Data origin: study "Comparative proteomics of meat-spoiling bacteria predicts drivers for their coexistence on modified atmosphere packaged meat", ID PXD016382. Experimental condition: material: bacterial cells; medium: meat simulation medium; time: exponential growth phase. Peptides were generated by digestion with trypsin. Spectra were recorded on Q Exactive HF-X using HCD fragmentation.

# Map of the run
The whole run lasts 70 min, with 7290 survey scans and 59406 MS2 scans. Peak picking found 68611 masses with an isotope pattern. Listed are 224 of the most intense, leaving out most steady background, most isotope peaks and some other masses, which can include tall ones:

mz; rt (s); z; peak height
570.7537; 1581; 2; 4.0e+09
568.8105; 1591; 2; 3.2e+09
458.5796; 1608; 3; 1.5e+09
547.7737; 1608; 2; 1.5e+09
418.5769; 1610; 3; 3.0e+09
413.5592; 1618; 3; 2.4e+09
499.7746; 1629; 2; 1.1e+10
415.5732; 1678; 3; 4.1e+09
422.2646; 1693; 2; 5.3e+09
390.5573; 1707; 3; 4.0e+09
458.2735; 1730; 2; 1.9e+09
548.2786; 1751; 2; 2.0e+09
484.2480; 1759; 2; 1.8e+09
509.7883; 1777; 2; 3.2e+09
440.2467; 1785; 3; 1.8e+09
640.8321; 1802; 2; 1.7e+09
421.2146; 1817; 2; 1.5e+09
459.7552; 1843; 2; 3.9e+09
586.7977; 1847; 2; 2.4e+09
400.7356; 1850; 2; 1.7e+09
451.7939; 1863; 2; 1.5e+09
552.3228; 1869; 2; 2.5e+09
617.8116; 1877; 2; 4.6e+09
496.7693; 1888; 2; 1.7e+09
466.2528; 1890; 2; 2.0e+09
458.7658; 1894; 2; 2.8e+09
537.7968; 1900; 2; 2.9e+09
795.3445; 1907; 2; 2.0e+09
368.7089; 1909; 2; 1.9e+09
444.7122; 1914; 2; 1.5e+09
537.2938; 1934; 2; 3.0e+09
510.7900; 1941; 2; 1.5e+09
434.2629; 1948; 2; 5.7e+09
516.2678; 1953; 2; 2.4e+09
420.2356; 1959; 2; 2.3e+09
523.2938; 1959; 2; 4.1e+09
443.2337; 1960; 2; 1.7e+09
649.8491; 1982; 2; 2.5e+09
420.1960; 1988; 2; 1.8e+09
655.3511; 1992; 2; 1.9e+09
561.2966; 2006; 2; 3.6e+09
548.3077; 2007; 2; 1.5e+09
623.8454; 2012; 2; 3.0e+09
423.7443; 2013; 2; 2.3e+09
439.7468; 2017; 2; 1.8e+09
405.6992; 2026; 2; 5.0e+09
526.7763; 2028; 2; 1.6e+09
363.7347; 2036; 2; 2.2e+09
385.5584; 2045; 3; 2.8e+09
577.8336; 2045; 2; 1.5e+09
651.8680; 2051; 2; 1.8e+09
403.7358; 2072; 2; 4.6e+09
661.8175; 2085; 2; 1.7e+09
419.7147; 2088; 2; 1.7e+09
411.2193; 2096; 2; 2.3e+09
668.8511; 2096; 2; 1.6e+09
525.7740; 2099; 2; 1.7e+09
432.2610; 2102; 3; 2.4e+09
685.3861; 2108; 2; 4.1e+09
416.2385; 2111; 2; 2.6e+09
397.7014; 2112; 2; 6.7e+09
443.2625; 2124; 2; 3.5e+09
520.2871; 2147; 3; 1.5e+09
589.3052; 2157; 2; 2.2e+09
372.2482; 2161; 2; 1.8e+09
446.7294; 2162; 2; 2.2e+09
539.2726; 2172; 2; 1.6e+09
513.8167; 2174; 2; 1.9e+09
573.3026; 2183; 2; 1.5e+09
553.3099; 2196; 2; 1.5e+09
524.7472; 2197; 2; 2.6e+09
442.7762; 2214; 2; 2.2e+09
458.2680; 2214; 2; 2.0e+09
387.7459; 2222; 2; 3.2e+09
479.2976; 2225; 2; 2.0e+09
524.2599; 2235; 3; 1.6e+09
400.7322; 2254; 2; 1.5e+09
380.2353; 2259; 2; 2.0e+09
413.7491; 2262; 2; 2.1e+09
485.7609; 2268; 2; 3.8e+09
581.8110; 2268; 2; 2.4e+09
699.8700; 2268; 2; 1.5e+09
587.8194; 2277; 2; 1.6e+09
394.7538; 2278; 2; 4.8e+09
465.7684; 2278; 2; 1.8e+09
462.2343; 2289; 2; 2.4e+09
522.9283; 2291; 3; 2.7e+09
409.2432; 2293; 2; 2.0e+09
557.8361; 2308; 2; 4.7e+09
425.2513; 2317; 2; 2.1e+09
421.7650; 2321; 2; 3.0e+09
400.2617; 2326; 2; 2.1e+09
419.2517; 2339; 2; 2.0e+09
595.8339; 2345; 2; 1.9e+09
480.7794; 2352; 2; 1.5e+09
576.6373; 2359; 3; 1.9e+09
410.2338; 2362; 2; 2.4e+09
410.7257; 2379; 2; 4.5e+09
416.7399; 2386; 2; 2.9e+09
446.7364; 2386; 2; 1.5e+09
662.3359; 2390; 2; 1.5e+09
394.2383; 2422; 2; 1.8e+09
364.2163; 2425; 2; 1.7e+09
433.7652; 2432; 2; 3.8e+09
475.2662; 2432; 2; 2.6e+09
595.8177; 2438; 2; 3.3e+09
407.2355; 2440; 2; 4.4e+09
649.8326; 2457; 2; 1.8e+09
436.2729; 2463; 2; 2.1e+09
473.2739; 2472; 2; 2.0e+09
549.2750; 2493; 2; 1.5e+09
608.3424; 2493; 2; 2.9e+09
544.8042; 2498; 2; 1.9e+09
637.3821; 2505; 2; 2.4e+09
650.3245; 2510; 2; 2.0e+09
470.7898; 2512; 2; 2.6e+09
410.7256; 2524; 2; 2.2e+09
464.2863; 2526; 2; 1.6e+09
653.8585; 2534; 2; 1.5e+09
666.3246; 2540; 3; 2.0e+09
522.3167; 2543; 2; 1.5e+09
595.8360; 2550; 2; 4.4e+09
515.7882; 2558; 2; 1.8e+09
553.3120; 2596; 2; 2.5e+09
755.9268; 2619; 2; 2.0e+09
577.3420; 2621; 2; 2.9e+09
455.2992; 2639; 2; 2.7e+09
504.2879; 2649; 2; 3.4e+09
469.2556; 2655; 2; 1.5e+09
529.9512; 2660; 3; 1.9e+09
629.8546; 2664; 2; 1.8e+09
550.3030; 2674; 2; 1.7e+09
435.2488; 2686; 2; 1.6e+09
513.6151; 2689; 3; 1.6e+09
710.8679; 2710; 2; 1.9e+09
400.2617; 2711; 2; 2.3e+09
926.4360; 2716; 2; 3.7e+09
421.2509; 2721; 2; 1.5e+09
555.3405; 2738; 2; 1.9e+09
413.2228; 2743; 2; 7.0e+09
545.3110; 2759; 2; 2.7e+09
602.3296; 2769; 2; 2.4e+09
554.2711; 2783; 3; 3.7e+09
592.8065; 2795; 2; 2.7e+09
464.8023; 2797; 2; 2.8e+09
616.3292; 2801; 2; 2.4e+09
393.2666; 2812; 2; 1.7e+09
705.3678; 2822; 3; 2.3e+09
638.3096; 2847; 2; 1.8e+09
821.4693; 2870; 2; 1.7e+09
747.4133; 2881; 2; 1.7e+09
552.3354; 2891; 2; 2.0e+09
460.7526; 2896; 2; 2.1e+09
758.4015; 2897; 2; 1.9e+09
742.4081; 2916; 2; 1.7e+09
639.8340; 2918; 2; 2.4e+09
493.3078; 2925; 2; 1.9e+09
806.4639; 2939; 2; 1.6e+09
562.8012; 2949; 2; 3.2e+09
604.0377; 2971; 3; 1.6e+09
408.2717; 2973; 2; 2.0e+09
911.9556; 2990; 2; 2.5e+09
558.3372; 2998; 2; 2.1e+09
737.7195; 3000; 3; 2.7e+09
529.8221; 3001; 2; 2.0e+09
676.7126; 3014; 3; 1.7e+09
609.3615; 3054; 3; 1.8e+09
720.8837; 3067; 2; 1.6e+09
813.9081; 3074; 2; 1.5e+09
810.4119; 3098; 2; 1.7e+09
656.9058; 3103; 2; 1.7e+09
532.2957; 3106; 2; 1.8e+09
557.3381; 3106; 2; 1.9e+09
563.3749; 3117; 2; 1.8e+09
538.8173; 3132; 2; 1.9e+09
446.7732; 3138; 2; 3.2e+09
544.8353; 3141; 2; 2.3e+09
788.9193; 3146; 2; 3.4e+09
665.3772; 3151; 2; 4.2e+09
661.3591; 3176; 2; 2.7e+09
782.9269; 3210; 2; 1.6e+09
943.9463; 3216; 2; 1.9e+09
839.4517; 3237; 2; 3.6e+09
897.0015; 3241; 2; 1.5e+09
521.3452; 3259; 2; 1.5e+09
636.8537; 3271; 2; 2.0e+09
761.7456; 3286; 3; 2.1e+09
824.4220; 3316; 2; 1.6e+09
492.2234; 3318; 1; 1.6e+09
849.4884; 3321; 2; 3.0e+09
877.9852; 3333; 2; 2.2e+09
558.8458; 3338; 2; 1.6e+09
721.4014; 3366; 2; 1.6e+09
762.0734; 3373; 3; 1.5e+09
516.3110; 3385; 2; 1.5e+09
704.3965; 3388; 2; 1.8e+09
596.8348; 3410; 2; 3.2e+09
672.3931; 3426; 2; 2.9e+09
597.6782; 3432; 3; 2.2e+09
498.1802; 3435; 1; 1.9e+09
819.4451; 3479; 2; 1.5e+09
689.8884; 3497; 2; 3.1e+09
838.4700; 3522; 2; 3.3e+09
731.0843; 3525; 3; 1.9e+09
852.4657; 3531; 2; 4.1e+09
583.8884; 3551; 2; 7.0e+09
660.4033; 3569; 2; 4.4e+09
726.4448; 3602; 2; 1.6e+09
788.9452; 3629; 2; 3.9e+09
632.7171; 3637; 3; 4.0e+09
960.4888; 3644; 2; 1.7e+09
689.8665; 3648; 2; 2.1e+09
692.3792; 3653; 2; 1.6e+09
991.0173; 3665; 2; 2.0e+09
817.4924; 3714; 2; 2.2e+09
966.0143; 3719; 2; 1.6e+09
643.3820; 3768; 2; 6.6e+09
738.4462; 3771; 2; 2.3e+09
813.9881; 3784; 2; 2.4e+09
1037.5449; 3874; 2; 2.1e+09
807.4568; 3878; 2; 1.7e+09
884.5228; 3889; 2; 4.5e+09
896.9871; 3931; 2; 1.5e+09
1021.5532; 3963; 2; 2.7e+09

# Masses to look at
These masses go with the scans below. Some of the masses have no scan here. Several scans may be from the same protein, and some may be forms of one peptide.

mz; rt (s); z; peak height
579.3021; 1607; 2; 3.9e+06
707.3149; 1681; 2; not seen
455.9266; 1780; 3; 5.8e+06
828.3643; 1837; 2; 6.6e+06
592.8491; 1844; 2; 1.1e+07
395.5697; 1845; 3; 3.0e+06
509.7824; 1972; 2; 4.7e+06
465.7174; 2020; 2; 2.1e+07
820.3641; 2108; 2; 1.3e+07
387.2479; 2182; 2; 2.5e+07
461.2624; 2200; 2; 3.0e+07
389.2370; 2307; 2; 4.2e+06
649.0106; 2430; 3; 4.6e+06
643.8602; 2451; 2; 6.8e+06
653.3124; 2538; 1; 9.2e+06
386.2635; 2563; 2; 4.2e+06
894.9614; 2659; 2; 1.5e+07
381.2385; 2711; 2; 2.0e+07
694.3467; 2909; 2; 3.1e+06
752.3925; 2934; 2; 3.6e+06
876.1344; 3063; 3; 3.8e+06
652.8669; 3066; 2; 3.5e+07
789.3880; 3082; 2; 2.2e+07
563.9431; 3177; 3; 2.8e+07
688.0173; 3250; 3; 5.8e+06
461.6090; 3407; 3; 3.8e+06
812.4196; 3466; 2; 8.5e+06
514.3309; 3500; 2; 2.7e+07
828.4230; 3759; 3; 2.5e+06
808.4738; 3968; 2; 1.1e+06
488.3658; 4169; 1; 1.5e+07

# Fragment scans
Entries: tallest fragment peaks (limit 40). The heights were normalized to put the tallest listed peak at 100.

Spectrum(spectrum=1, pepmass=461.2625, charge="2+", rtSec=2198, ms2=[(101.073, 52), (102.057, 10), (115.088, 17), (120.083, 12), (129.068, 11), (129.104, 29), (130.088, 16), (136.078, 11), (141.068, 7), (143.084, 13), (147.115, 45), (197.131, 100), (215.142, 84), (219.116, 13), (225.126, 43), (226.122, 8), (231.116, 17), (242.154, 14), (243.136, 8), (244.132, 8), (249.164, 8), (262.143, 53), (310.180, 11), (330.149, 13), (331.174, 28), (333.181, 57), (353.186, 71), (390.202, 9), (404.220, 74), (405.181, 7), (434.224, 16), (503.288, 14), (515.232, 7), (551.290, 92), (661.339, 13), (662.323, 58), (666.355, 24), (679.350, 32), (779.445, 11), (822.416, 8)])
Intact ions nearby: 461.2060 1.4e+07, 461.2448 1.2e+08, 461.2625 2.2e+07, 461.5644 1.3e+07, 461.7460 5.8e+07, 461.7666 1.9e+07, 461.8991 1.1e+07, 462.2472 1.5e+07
Peak identities:
- immonium E, 102.057
- a2, 115.088
- y1-H2O, 129.104
- y1-NH3, 130.088
- immonium Y, 136.078
- b2, 143.084
- y1, 147.115
- y3, 390.202
- y4, 503.288
- y5, 666.355
- y6, 779.445
Leading candidate: AALYLNEK (confidence 0.99)
Protein: GTP pyrophosphokinase (rsh, A0A1D2KV69)

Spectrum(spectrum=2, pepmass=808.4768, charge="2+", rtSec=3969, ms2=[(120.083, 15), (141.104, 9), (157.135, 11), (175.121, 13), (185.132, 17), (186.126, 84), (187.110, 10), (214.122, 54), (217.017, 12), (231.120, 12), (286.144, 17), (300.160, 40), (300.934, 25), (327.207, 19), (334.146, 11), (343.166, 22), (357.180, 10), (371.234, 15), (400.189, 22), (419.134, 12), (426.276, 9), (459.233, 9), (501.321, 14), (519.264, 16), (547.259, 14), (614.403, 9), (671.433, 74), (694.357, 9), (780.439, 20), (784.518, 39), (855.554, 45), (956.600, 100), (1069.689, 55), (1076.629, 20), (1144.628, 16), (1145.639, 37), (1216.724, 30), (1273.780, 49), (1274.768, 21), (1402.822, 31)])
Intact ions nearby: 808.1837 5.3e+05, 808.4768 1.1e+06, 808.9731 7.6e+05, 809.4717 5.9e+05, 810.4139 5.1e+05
Peak identities:
- immonium F, 120.083
- AL-CO internal, 157.135
- y1, 175.121
- AL internal, 185.132
- a2, 186.126
- b2, 214.122
- VEG internal, 286.144
- NIV internal, 327.207
- EGF internal, 334.146
- b3, 343.166
- b4, 400.189
- y4, 501.321
- a5, 519.264
- b5, 547.259
- y5, 614.403
- y6, 671.433
- y7, 784.518
- y8, 855.554
- y9, 956.600
- y10, 1069.689
- y12, 1273.780
- y13, 1402.822
Leading candidate: NVEGFITALGINIVR (confidence 0.99)
Protein: LD-carboxypeptidase (CNY62_07955, A0A1D2LEM5)

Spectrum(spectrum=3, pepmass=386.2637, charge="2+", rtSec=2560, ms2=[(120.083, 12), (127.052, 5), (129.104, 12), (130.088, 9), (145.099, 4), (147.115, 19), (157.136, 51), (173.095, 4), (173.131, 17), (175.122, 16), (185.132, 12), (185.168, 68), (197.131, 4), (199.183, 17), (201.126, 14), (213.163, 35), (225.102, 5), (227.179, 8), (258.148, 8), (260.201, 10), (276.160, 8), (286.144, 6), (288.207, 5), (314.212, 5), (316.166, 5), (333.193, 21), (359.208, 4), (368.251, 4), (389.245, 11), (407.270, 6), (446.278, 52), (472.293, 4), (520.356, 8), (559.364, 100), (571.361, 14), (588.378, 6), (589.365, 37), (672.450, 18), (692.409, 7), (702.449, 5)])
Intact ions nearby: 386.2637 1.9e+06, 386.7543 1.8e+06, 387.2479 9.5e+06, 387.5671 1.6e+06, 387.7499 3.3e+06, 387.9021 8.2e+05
Peak identities:
- LS-CO internal, 173.131
- y1, 175.122
- a2, 185.168
- LI-CO internal, 199.183
- LS internal, 201.126
- b2, 213.163
- LI internal, 227.179
- ILS internal, 314.212
- y3-NH3, 316.166
- y3, 333.193
- y4, 446.278
- y5, 559.364
- y6, 672.450
Leading candidate: VLILSAR (confidence 0.98)
Protein: DNA-binding response regulator (CNY62_12225, A0A1D2L6E0)

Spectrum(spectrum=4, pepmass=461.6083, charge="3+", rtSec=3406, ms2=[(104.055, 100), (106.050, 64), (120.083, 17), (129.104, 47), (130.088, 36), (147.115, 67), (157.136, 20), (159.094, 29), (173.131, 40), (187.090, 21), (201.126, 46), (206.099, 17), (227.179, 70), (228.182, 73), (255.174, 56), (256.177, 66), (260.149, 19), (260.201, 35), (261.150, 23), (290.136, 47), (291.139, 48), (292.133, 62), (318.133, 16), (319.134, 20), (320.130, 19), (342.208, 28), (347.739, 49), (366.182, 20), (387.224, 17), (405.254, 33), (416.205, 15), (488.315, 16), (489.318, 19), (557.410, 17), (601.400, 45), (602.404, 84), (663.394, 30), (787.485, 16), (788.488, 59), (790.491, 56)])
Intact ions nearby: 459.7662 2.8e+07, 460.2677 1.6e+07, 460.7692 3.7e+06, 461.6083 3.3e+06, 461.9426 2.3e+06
Peak identities: none
Leading candidate: unassigned

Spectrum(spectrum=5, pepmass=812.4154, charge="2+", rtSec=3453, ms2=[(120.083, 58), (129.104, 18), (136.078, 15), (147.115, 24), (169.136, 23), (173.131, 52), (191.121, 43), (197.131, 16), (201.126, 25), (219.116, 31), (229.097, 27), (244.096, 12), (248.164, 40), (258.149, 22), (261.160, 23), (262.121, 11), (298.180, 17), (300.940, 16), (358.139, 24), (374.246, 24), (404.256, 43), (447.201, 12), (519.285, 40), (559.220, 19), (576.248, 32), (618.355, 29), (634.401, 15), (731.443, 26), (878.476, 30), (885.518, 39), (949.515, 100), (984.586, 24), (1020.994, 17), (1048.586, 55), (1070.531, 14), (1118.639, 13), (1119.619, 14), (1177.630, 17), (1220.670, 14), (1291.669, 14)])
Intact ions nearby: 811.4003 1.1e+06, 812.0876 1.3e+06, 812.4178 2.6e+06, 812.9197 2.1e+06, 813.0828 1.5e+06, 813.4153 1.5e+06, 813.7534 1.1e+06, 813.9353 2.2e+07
Peak identities:
- immonium F, 120.083
- y1-H2O, 129.104
- y1, 147.115
- a2, 191.121
- b2, 219.116
- NN internal, 229.097
- NE internal, 244.096
- y2, 248.164
- FN internal, 262.121
- NNE internal, 358.139
- y4, 404.256
- b4, 447.201
- y5, 519.285
- b5-NH3, 559.220
- b5, 576.248
- y6, 618.355
- y7, 731.443
- y8, 878.476
- y9-CH4SO, 885.518
- y9, 949.515
- y10-CH4SO, 984.586
- y10, 1048.586
- y11, 1177.630
- y12, 1291.669
Leading candidate: AFNNEVAM(+15.99)LVDGVTK (confidence 0.99)
Protein: GTP pyrophosphokinase (rsh, A0A1D2KV69)
Probably mixed in: SIGFTNEQIFIINK [z=2] - b2 201.126, b3 258.149, y2 261.160, y3 374.246, y5 634.401, y9 1118.639

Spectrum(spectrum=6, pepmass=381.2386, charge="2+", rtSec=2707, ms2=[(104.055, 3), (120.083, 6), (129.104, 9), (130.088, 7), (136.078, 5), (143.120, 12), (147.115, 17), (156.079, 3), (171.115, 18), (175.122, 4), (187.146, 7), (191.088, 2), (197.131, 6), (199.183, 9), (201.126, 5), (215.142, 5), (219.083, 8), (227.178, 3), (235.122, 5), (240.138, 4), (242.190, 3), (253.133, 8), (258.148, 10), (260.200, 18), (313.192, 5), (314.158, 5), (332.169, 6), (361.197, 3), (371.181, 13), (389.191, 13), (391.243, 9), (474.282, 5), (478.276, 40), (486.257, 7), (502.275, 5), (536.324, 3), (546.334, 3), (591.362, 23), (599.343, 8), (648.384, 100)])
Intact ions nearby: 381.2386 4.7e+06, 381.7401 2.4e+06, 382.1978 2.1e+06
Peak identities:
- immonium M, 104.055
- y1-H2O, 129.104
- y1-NH3, 130.088
- a2, 143.120
- y1, 147.115
- b2, 171.115
- SM-CO internal, 191.088
- IS internal, 201.126
- SM internal, 219.083
- GIS-H2O internal, 240.138
- y2-H2O, 242.190
- GIS internal, 258.148
- y2, 260.200
- ISM-H2O internal, 314.158
- ISM internal, 332.169
- GISM internal, 389.191
- y3, 391.243
- a5, 474.282
- y4, 478.276
- b5, 502.275
- y5, 591.362
- y6, 648.384
Leading candidate: LGISMIK (confidence 0.99)
Protein: GTP pyrophosphokinase (rsh, A0A1D2KV69)

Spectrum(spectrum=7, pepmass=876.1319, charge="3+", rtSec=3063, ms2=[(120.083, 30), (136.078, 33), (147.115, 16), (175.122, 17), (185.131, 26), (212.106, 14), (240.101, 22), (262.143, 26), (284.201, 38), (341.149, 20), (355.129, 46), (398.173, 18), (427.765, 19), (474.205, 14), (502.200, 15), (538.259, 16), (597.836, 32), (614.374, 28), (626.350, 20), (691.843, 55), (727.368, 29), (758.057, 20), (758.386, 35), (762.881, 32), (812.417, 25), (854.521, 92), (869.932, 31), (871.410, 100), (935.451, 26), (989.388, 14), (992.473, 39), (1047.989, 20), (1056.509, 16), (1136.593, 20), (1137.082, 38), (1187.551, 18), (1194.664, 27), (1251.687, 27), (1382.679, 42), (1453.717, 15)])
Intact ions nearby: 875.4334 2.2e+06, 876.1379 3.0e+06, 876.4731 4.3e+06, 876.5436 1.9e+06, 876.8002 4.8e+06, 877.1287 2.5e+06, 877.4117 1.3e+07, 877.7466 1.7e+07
Peak identities:
- immonium Y, 136.078
- y1, 175.122
- GPG internal, 212.106
- PGGE internal, 341.149
- y7++, 427.765
- y11++, 597.836
- y12++, 626.350
- y7, 854.521
- b18++, 935.451
- y11, 1194.664
- y12, 1251.687
Leading candidate: ANM(+15.99)YQSLHTTVIGPGGEPLEVQIR (confidence 0.90)
Protein: GTP pyrophosphokinase (rsh, A0A1D2KV69)

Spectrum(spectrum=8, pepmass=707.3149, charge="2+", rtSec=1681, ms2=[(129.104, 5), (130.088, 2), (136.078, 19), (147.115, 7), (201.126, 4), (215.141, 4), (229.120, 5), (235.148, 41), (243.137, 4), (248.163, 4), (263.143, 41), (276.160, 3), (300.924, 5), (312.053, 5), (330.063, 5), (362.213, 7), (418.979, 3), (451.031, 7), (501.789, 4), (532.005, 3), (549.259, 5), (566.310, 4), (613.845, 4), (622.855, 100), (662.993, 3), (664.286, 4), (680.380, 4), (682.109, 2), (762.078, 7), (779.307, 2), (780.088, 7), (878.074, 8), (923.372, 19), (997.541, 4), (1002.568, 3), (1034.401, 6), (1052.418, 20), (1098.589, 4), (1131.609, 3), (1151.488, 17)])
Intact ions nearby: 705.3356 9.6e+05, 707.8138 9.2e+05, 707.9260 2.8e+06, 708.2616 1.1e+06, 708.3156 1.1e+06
Peak identities:
- y1-H2O, 129.104
- y1-NH3, 130.088
- immonium Y, 136.078
- y1, 147.115
- VE-CO internal, 201.126
- VE internal, 229.120
- a2, 235.148
- b2, 263.143
- y2, 276.160
- b3, 362.213
- y5, 549.259
- y6, 664.286
- y9, 923.372
- y10-H2O, 1034.401
- y10, 1052.418
- y11, 1151.488
Leading candidate: VYVEGSDDGTDEK (confidence 0.99)
Protein: DNA topoisomerase 1 (topA, A0A1D2KVS2)

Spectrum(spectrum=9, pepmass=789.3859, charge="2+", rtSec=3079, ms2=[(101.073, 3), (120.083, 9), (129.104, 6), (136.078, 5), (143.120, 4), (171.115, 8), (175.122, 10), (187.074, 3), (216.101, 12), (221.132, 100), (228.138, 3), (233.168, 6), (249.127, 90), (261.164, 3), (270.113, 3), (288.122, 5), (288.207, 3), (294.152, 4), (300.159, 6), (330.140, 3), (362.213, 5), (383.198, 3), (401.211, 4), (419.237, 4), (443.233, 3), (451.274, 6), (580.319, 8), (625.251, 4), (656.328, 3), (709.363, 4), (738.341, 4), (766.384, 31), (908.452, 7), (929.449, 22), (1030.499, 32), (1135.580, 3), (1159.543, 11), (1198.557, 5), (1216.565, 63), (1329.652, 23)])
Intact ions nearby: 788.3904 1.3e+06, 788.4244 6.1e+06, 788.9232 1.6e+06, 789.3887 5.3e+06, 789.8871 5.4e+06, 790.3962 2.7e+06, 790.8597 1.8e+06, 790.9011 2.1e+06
Peak identities:
- immonium F, 120.083
- immonium Y, 136.078
- IG-CO internal, 143.120
- IG internal, 171.115
- y1, 175.122
- GE internal, 187.074
- a2, 221.132
- FI-CO internal, 233.168
- b2, 249.127
- FI internal, 261.164
- GET-H2O internal, 270.113
- GET internal, 288.122
- y2, 288.207
- IGE internal, 300.159
- b3, 362.213
- IGET internal, 401.211
- b4, 419.237
- y3, 451.274
- y4, 580.319
- y11-H2O++, 656.328
- y5, 709.363
- y6, 766.384
- y7, 929.449
- y8, 1030.499
- y9, 1159.543
- y10-H2O, 1198.557
- y10, 1216.565
- y11, 1329.652
Leading candidate: TFIGETYGEEYLR (confidence 0.99)
Protein: DNA topoisomerase 1 (topA, A0A1D2KVS2)

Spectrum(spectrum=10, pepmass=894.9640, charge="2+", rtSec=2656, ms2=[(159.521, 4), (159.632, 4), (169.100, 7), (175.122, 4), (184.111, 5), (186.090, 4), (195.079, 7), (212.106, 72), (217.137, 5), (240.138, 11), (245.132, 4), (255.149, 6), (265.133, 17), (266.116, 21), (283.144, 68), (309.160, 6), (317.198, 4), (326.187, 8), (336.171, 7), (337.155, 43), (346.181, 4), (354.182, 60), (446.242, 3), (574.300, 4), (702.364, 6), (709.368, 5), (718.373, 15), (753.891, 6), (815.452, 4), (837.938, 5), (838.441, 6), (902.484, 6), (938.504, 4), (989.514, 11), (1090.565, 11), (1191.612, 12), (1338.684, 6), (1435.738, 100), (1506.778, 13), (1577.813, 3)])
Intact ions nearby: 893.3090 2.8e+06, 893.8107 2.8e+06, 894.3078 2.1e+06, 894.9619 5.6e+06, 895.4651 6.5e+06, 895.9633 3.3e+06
Peak identities:
- PA internal, 169.100
- y1, 175.122
- a2, 184.111
- b2-NH3, 195.079
- b2, 212.106
- PF-CO internal, 217.137
- PAA internal, 240.138
- PF internal, 245.132
- a3, 255.149
- b3-H2O, 265.133
- b3-NH3, 266.116
- b3, 283.144
- y3, 317.198
- a4, 326.187
- b4-H2O, 336.171
- b4-NH3, 337.155
- PFT internal, 346.181
- b4, 354.182
- y4, 446.242
- y5, 574.300
- y6, 702.364
- y13-H2O++, 709.368
- y13++, 718.373
- y14++, 753.891
- y7, 815.452
- y16++, 837.938
- y16++ iso1, 838.441
- y8, 902.484
- y9, 989.514
- y10, 1090.565
- y11, 1191.612
- y12, 1338.684
- y13, 1435.738
- y14, 1506.778
- y15, 1577.813
Leading candidate: NPAAPFTTSSLQQEAAR (confidence 0.99)
Protein: DNA topoisomerase 1 (topA, A0A1D2KVS2)

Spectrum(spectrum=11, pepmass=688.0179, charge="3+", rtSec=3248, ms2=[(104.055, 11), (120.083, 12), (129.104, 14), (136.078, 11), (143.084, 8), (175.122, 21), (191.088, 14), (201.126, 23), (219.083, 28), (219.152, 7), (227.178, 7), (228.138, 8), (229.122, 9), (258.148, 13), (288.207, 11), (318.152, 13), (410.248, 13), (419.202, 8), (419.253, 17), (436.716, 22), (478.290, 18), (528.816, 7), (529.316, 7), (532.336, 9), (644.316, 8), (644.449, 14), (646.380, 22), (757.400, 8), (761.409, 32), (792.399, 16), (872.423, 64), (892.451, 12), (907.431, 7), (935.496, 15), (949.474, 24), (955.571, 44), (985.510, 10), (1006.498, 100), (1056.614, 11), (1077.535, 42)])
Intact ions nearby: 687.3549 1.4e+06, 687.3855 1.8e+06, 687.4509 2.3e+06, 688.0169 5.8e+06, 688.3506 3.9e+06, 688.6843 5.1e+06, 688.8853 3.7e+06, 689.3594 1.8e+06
Peak identities:
- immonium M, 104.055
- y1, 175.122
- ID-CO internal, 201.126
- NL internal, 228.138
- ID internal, 229.122
- y2, 288.207
- y3, 419.253
- b8++, 436.716
- y4, 532.336
- y12-H2O++, 644.316
- y5, 646.380
- b7, 757.400
- y6, 761.409
- b8, 872.423
- y7, 892.451
- y8, 949.474
- b9, 985.510
- y9, 1006.498
- y10, 1077.535
Leading candidate: NKNETGIDIAGGMDNLMLR (confidence 0.99)
Protein: GTP pyrophosphokinase (rsh, A0A1D2KV69)
Probably mixed in: SMVTPSGIDVLVR [z=2] - b2 219.083, b3 318.152, b4 419.202, y9 955.571, y10 1056.614

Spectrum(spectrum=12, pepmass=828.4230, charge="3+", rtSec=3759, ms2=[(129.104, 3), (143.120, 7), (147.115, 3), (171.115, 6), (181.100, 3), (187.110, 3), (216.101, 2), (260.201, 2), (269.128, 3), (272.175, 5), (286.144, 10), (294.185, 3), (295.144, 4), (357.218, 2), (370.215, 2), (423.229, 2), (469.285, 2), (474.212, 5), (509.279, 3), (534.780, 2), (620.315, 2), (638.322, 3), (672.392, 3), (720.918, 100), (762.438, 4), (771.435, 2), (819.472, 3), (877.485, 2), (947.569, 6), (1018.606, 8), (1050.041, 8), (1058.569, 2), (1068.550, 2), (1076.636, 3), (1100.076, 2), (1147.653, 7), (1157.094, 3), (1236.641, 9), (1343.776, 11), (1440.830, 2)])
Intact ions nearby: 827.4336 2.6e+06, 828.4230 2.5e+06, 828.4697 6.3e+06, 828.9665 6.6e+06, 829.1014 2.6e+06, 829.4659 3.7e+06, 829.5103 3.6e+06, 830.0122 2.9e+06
Peak identities:
- a2, 143.120
- b2, 171.115
- b3, 286.144
- y7, 877.485
- y18++, 1050.041
- y20++, 1157.094
- y10, 1236.641
Leading candidate: GLDVGANDYLTKPFDFIELEAR (confidence 0.60)
Protein: DNA-binding response regulator (CNY62_12225, A0A1D2L6E0), if the peptide is right

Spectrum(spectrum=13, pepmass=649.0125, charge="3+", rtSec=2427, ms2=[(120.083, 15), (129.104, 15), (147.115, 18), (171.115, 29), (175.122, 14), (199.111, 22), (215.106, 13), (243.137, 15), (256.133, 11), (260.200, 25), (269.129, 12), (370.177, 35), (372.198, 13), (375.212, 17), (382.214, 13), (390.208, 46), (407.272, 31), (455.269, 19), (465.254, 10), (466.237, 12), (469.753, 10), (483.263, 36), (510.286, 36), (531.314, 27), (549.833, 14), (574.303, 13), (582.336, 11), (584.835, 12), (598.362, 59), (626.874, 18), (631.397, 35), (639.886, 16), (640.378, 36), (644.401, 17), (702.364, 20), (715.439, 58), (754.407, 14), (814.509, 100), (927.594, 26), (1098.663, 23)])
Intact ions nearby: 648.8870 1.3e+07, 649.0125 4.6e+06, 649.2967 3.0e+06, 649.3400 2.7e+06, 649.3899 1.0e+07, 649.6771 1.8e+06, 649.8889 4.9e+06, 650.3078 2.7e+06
Against scan 10, this peptide measures about 156.10 Da heavier. Shared peaks include that scan's y1, y5 and y6. Moved by the same mass: that scan's b4 to 510.286 (b5 here).
Peak identities:
- immonium F, 120.083
- y1, 175.122
- b9-H2O++, 469.753
- b5, 510.286
- y5, 574.303
- y6, 702.364
- b7, 754.407
Leading candidate: RNPAAPFTTSSLQQEAAR (confidence 0.90)
Protein: DNA topoisomerase 1 (topA, A0A1D2KVS2)
Probably mixed in: TPGNIVAIRPMK [z=2] - y1 147.115, b2 199.111, b3 256.133, b4 370.177, y3 375.212, b5 483.263, y4 531.314, b6 582.336, y5 644.401, y6 715.439, y7 814.509, y8 927.594, y10 1098.663

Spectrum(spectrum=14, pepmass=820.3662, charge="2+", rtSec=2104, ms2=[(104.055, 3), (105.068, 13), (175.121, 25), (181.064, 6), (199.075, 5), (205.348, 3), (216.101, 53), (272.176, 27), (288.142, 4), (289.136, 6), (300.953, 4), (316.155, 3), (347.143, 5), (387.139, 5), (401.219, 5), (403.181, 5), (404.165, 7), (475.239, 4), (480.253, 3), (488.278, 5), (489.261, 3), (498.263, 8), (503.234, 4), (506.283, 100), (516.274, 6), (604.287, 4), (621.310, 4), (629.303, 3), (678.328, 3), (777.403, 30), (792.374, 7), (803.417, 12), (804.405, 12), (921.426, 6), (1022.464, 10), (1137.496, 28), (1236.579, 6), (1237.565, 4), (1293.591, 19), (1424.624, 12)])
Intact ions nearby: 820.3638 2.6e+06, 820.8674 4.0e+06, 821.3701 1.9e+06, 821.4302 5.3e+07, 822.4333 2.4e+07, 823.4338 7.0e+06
Peak identities:
- immonium M, 104.055
- y1, 175.121
- b2-NH3, 199.075
- b2, 216.101
- y2, 272.176
- MGV internal, 288.142
- VDT internal, 316.155
- b3, 347.143
- b4-NH3, 387.139
- y3, 401.219
- b4, 404.165
- a5, 475.239
- b5, 503.234
- y5, 678.328
- y6, 792.374
- y7, 921.426
- y8, 1022.464
- y9, 1137.496
- y11, 1293.591
- y12, 1424.624
Leading candidate: SQMGVDTENNYEPR (confidence 0.99)
Protein: DNA topoisomerase 1 (topA, A0A1D2KVS2)

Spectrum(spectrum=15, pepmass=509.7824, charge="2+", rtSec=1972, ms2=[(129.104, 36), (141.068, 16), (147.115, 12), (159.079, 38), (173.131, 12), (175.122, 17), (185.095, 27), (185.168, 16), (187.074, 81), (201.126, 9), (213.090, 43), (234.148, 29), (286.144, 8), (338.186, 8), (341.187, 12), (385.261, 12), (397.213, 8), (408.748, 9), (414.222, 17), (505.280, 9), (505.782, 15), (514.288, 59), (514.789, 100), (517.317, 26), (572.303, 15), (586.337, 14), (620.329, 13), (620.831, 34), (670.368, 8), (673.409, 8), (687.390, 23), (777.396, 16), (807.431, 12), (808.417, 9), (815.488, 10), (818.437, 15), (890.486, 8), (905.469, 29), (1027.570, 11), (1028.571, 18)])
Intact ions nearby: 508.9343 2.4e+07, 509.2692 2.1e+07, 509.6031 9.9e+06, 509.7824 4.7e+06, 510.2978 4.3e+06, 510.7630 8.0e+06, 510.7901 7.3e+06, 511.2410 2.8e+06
Peak identities:
- y1, 147.115
- a2, 173.131
- b2, 201.126
- y5-NH3, 514.288
- y8, 818.437
- y9, 905.469
Leading candidate: ISDTAIEAAK (confidence 0.90)
Protein: DNA topoisomerase 1 (topA, A0A1D2KVS2)

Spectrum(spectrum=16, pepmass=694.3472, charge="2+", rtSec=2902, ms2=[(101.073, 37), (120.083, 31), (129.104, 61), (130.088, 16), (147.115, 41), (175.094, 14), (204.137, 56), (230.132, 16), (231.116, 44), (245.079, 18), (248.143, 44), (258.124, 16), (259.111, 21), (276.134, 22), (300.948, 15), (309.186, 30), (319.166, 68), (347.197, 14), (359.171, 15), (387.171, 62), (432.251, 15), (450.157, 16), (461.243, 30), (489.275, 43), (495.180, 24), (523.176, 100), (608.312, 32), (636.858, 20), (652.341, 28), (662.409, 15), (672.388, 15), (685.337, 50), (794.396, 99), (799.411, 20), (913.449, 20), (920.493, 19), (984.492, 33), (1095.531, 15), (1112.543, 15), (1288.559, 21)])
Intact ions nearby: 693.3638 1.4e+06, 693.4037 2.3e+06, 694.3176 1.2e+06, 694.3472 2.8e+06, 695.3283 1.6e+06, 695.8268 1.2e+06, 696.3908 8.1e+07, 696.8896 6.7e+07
Peak identities:
- a1, 101.073
- immonium F, 120.083
- y1-H2O, 129.104
- y1-NH3, 130.088
- y1, 147.115
- y2, 204.137
- a2, 248.143
- b2-H2O, 258.124
- b2-NH3, 259.111
- b2, 276.134
- y3, 319.166
- b3-NH3, 387.171
- y4, 432.251
- y5, 489.275
- y6, 652.341
- p-H2O++, 685.337
- y7, 799.411
- y8, 913.449
- y9, 984.492
- y10-NH3, 1095.531
- y10, 1112.543
Leading candidate: QFQANFYGLN(+0.98)GK (confidence 0.99)
Protein: DNA topoisomerase 1 (topA, A0A1D2KVS2)

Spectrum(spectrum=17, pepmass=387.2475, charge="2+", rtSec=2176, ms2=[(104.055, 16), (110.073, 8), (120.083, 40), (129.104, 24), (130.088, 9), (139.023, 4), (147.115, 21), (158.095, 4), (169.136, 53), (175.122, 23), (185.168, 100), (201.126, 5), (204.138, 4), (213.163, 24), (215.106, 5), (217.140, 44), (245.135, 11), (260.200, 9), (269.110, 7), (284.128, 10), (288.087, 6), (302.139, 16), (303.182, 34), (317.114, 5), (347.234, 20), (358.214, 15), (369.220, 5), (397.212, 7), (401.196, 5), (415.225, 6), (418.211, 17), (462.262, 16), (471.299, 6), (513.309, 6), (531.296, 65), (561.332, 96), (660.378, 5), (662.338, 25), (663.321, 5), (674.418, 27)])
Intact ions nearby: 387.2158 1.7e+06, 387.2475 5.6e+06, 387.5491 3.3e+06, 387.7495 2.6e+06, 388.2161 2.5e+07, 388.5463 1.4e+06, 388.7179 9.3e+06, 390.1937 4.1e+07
Peak identities:
- y1-H2O, 129.104
- y1-NH3, 130.088
- y1, 147.115
- a2, 185.168
- b2, 213.163
- y2, 260.200
- VDS-H2O internal, 284.128
- VDS internal, 302.139
- y3, 347.234
- IVDS internal, 415.225
- y4, 462.262
- y5, 561.332
- y6, 674.418
Leading candidate: VIVDSIK (confidence 0.99)
Protein: GTP pyrophosphokinase (rsh, A0A1D2KV69)

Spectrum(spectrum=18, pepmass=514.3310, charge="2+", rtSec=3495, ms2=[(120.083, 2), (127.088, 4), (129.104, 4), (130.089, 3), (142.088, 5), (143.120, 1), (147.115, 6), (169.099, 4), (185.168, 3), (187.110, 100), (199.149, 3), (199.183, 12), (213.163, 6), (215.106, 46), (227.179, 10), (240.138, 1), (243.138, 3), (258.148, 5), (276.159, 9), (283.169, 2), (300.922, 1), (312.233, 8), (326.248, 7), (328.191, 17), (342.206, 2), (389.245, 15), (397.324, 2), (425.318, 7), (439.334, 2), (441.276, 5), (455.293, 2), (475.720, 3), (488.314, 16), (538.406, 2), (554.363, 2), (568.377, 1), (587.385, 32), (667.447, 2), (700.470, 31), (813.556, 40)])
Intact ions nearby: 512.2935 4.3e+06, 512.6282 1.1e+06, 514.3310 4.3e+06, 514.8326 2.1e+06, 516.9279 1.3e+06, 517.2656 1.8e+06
Peak identities:
- y1-H2O, 129.104
- y1-NH3, 130.089
- y1, 147.115
- VL-CO internal, 185.168
- a2, 187.110
- LL-CO internal, 199.183
- VL internal, 213.163
- b2, 215.106
- LL internal, 227.179
- LE internal, 243.138
- y2-H2O, 258.148
- y2, 276.159
- LVV internal, 312.233
- VLL internal, 326.248
- b3, 328.191
- VLE internal, 342.206
- y3, 389.245
- VLLV internal, 425.318
- b4, 441.276
- y4, 488.314
- y5, 587.385
- y6, 700.470
- y7, 813.556
Leading candidate: DVLLVVLEK (confidence 0.99)
Protein: Segregation and condensation protein B (scpB, A0A1D2KAI4)

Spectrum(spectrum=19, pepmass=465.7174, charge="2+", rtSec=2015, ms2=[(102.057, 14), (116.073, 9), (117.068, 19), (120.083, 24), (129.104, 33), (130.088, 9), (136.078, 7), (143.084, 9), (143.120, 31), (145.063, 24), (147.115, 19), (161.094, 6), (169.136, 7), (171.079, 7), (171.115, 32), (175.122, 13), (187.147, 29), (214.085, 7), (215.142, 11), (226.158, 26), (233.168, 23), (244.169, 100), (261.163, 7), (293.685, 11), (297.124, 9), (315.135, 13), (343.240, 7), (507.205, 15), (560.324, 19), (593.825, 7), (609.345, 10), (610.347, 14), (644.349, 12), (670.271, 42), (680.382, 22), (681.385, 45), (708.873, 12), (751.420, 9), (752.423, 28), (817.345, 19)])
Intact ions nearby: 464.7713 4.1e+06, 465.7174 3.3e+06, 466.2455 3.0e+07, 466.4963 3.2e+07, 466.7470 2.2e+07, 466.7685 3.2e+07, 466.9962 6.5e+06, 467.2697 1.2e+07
Peak identities:
- immonium F, 120.083
- immonium Y, 136.078
- y1, 175.122
- a2, 233.168
- b2, 261.163
- y4, 507.205
- y5, 670.271
- y6, 817.345
Leading candidate: IFYGC(+57.02)DR (confidence 0.95)
Protein: DNA topoisomerase 1 (topA, A0A1D2KVS2)

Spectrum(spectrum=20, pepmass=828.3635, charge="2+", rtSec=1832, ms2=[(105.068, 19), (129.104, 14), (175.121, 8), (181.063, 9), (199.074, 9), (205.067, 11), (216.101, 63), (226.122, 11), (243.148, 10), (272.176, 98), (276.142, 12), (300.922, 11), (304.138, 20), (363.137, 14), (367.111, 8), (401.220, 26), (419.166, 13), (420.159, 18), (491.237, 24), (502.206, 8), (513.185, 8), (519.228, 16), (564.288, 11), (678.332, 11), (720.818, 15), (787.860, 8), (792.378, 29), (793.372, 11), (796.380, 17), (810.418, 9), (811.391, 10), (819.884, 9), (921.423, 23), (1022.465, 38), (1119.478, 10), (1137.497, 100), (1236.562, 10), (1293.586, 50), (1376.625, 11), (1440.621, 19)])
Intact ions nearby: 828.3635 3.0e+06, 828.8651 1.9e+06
Compared with scan 14, the neutral mass is about 15.99 Da heavier. The peaks in common include scan 14's y2, y3, y5, y6, y7, y8, y9 and y11. Shifted by that mass: that scan's b3 to 363.137, b4 to 420.159, b5 to 519.228, y12 to 1440.621.
Peak identities:
- y1, 175.121
- b2-NH3, 199.074
- M(+15.99)G internal, 205.067
- b2, 216.101
- y2, 272.176
- M(+15.99)GV internal, 304.138
- b3, 363.137
- y3, 401.220
- M(+15.99)GVD internal, 419.166
- b4, 420.159
- a5, 491.237
- b5-NH3, 502.206
- b5, 519.228
- y4, 564.288
- y5, 678.332
- y12++, 720.818
- y6, 792.378
- y7, 921.423
- y8, 1022.465
- y9-H2O, 1119.478
- y9, 1137.497
- y10, 1236.562
- y11, 1293.586
- y12-CH4SO, 1376.625
- y12, 1440.621
Leading candidate: SQM(+15.99)GVDTENNYEPR (confidence 0.99)
Protein: DNA topoisomerase 1 (topA, A0A1D2KVS2)

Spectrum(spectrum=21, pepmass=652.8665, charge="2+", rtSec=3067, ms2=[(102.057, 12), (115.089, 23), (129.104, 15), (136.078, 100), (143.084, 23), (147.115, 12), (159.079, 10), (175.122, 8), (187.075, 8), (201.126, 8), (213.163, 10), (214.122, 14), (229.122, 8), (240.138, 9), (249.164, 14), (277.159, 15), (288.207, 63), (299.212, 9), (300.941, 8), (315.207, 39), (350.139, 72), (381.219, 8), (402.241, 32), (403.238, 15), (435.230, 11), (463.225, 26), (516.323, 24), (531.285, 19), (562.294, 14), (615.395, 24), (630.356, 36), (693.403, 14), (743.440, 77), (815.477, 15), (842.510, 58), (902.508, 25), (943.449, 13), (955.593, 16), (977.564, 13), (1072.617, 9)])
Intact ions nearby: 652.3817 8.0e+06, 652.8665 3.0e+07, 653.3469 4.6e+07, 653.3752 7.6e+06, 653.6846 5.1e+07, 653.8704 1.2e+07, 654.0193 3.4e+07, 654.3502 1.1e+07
Peak identities:
- immonium E, 102.057
- y1-H2O, 129.104
- immonium Y, 136.078
- y1, 147.115
- a2, 159.079
- b2, 187.075
- y2-NH3, 201.126
- LV internal, 213.163
- VE internal, 229.122
- YL-CO internal, 249.164
- YL internal, 277.159
- y3, 315.207
- b3, 350.139
- y4, 402.241
- a4, 435.230
- b4, 463.225
- y5, 531.285
- b5, 562.294
- y6, 630.356
- y7, 743.440
- y8, 842.510
- y9, 955.593
Leading candidate: ADYLVIVESPAK (confidence 0.99)
Protein: DNA topoisomerase 1 (topA, A0A1D2KVS2)
Probably mixed in: AAEDLEKEGISAEVIDLR [z=3] - b2 143.084, y1 175.122, y2 288.207, y3 403.238, y4 516.323, y5 615.395, y7 815.477, y8 902.508, b9 943.449, y10 1072.617

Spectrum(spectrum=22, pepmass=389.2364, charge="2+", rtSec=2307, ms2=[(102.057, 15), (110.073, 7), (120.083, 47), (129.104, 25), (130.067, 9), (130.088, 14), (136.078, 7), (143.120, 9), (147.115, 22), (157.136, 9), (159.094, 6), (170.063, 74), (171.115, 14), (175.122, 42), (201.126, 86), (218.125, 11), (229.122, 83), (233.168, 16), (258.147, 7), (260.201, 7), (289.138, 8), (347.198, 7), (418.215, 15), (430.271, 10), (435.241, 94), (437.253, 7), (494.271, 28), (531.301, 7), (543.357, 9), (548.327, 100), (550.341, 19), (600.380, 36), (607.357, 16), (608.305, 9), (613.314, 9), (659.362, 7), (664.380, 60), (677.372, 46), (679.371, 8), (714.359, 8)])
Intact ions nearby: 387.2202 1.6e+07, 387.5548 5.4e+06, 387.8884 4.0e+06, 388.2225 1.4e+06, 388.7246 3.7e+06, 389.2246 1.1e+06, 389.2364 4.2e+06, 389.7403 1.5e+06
Compared with scan 6, the neutral mass is about 16.00 Da heavier. Recurring here: scan 6's b2, y1 and y2. Shifted by that mass: scan 6's y4 to 494.271, y5 to 607.357, y6 to 664.380.
Peak identities:
- y1-H2O, 129.104
- y1-NH3, 130.088
- a2, 143.120
- y1, 147.115
- b2, 171.115
- y2, 260.201
- y4-CH4SO, 430.271
- y4, 494.271
- y5-CH4SO, 543.357
- y6-CH4SO, 600.380
- y5, 607.357
- y6, 664.380
Leading candidate: LGISM(+15.99)IK (confidence 0.99)
Protein: GTP pyrophosphokinase (rsh, A0A1D2KV69)

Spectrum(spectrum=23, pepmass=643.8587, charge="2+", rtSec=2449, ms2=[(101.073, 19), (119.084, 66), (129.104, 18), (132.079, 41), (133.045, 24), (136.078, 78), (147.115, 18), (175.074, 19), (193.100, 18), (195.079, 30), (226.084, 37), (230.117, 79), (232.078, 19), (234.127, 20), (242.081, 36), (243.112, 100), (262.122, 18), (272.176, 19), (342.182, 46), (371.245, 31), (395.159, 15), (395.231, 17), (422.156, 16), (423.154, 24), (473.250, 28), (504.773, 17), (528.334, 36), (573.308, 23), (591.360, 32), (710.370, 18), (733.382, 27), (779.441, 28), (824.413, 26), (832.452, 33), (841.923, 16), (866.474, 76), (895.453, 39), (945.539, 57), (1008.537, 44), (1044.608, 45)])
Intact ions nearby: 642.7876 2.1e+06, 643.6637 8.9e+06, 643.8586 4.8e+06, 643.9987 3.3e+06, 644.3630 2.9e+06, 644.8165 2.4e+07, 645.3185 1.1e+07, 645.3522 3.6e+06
Peak identities:
- immonium Q, 101.073
- y1-H2O, 129.104
- y1, 147.115
- b2-NH3, 226.084
- b2, 243.112
- b3, 342.182
- y6, 733.382
- y7, 832.452
- y8, 945.539
- y9, 1044.608
Leading candidate: NQVLVNETELK (confidence 0.99)
Protein: DNA-binding response regulator (CNY62_12225, A0A1D2L6E0)
Probably mixed in: TQQTADYILANHSDVPR [z=3] - b2 230.117, y2 272.176, y3 371.245, y5 573.308, y6 710.370, y7 824.413, y8 895.453, y9 1008.537

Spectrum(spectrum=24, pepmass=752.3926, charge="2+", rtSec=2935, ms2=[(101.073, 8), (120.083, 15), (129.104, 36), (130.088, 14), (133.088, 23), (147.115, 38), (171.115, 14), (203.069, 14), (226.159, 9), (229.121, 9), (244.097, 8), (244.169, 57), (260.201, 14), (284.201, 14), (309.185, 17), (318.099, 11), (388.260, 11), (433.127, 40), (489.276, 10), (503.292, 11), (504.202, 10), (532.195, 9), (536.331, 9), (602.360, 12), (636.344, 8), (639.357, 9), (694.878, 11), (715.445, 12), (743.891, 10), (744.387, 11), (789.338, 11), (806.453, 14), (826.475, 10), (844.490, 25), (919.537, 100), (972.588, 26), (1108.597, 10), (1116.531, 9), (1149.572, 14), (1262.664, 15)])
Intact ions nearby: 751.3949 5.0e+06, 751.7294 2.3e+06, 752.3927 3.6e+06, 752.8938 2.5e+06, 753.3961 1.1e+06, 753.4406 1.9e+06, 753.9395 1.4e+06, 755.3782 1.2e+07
Peak identities:
- immonium Q, 101.073
- y1-H2O, 129.104
- y1-NH3, 130.088
- y1, 147.115
- b2, 203.069
- y2, 260.201
- b3, 318.099
- y3, 388.260
- b4, 433.127
- y4, 503.292
- a5, 504.202
- b5, 532.195
- y9++, 536.331
- y5, 602.360
- y12++, 694.878
- y6, 715.445
- b7, 789.338
- y7-H2O, 826.475
- y7, 844.490
- y8, 972.588
- b10, 1116.531
Leading candidate: DSDDVKEIVDQIK (confidence 0.99)
Protein: DNA topoisomerase 1 (topA, A0A1D2KVS2)

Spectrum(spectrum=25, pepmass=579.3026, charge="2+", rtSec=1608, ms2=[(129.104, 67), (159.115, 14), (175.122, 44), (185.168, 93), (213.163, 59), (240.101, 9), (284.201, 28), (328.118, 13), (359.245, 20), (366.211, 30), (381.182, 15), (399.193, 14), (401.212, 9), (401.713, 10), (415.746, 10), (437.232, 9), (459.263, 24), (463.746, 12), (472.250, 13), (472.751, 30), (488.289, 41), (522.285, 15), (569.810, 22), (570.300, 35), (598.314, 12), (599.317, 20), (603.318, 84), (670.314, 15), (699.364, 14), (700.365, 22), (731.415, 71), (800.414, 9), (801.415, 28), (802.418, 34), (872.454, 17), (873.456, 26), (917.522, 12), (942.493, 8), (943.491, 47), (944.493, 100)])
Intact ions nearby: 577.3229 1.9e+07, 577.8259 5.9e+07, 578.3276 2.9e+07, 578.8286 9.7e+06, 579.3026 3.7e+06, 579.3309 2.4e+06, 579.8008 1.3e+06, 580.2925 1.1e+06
Peak identities: none
Leading candidate: none found

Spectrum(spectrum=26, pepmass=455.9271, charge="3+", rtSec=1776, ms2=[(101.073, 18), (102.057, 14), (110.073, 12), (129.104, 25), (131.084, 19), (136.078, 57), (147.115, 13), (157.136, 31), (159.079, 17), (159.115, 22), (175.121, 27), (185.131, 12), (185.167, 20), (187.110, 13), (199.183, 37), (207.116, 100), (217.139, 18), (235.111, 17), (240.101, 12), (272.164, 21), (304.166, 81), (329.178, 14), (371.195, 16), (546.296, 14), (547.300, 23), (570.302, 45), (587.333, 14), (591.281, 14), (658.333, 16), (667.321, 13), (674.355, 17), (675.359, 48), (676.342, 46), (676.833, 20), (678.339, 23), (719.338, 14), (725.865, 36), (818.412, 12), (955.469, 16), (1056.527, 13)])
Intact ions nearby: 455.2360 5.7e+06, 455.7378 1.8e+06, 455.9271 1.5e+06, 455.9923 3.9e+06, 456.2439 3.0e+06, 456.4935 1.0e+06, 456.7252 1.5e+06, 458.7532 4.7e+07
Peak identities:
- immonium H, 110.073
- y2++, 131.084
- y1, 147.115
- a2, 199.183
- y9++, 570.302
Leading candidate: LIIDREHEVNK (confidence 0.90)
Protein: DNA topoisomerase 1 (topA, A0A1D2KVS2)

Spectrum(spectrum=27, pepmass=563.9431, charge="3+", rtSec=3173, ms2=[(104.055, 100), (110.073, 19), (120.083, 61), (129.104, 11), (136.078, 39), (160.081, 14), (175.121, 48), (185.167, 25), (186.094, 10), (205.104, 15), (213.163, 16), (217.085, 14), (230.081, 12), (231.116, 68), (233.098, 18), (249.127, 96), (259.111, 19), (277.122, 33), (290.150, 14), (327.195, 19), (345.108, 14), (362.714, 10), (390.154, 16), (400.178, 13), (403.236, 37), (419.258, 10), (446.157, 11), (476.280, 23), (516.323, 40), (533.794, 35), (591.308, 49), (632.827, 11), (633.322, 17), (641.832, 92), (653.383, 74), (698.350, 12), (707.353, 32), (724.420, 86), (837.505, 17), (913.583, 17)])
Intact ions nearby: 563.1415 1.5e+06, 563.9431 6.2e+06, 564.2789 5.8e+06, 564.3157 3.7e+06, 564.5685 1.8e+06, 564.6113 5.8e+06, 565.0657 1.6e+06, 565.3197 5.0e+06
Peak identities:
- immonium M, 104.055
- immonium H, 110.073
- immonium F, 120.083
- y1, 175.121
- MT-CO internal, 205.104
- TD internal, 217.085
- DN internal, 230.081
- MT internal, 233.098
- a2, 249.127
- b2-H2O, 259.111
- b2, 277.122
- y2, 290.150
- y5++, 327.195
- DDN internal, 345.108
- y6++, 362.714
- b3-H2O, 390.154
- y3, 403.236
- y7++, 419.258
- TDDN internal, 446.157
- y8++, 476.280
- y4, 516.323
- y9++, 533.794
- y10++, 591.308
- y11-H2O++, 632.827
- y11-NH3++, 633.322
- y11++, 641.832
- y5, 653.383
- y12-H2O++, 698.350
- y12++, 707.353
- y6, 724.420
- y7, 837.505
Leading candidate: EFMTDDNLAHIIDR (confidence 0.99)
Protein: GTP pyrophosphokinase (rsh, A0A1D2KV69)

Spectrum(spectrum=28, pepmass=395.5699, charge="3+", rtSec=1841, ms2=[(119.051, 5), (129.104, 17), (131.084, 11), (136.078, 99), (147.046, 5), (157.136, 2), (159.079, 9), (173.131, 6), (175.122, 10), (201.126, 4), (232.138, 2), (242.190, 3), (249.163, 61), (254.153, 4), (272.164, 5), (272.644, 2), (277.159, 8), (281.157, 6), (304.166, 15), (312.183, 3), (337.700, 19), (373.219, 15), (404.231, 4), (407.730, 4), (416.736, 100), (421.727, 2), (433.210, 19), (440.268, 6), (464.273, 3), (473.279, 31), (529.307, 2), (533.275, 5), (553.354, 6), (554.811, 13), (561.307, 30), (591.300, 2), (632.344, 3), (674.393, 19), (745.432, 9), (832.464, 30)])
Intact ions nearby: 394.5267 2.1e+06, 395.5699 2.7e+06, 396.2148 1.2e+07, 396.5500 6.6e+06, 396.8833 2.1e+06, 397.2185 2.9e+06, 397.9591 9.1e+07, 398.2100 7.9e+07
Peak identities:
- y1, 175.122
- y7++, 373.219
- y4, 404.231
- b4, 440.268
- y5, 533.275
- b5, 553.354
- y6, 632.344
- y7, 745.432
Leading candidate: RSPVIVETGAR (confidence 0.90)
Protein: Probable septum site-determining protein MinC (minC, A0A291KD65)

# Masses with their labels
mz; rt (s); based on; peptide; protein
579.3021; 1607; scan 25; unknown; -
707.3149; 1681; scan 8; VYVEGSDDGTDEK; topA
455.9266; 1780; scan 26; LIIDREHEVNK; topA
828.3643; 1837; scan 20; SQM(+15.99)GVDTENNYEPR; topA
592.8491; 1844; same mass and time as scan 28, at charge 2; RSPVIVETGAR; minC
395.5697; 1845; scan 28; RSPVIVETGAR; minC
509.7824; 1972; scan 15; ISDTAIEAAK; topA
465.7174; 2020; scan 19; IFYGC(+57.02)DR; topA
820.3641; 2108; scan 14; SQMGVDTENNYEPR; topA
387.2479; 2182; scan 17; VIVDSIK; rsh
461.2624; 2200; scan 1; AALYLNEK; rsh
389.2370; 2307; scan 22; LGISM(+15.99)IK; rsh
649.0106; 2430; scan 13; RNPAAPFTTSSLQQEAAR; topA
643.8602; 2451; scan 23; NQVLVNETELK; DNA-binding response regulator (A0A1D2L6E0)
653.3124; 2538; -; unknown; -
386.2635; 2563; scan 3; VLILSAR; DNA-binding response regulator (A0A1D2L6E0)
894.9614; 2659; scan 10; NPAAPFTTSSLQQEAAR; topA
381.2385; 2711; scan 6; LGISMIK; rsh
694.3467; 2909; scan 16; QFQANFYGLN(+0.98)GK; topA
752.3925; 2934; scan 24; DSDDVKEIVDQIK; topA
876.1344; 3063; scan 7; ANM(+15.99)YQSLHTTVIGPGGEPLEVQIR; rsh
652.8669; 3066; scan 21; ADYLVIVESPAK; topA
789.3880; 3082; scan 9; TFIGETYGEEYLR; topA
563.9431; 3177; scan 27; EFMTDDNLAHIIDR; rsh
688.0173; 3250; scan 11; NKNETGIDIAGGMDNLMLR; rsh
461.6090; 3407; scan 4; unknown; -
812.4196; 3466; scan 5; AFNNEVAM(+15.99)LVDGVTK; rsh
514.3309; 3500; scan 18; DVLLVVLEK; scpB
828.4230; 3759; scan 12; GLDVGANDYLTKPFDFIELEAR (uncertain); DNA-binding response regulator (A0A1D2L6E0), if the peptide is right
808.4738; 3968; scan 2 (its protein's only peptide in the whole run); NVEGFITALGINIVR; LD-carboxypeptidase (A0A1D2LEM5) (rests on one peptide)
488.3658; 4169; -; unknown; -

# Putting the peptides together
- Scans 1, 5, 6, 7, 11, 17, 22 and 27: 7 peptides of GTP pyrophosphokinase (rsh, A0A1D2KV69). These scans cover residues 16-23, 93-107, 178-184, 270-276, 305-328, 510-523 and 588-606 of its 742 residues.
- Scans 3 and 23: 2 peptides of DNA-binding response regulator (CNY62_12225, A0A1D2L6E0). These scans cover residues 75-81 and 139-149 of its 229 residues. Scan 12 may belong here too.
- Scans 8, 9, 10, 13, 14, 15, 16, 19, 20, 21, 24 and 26: 11 peptides of DNA topoisomerase 1 (topA, A0A1D2KVS2). These scans cover residues 2-13, 40-53, 174-184, 203-214, 220-232, 248-265, 306-328, 417-429 and 637-643 of its 692 residues.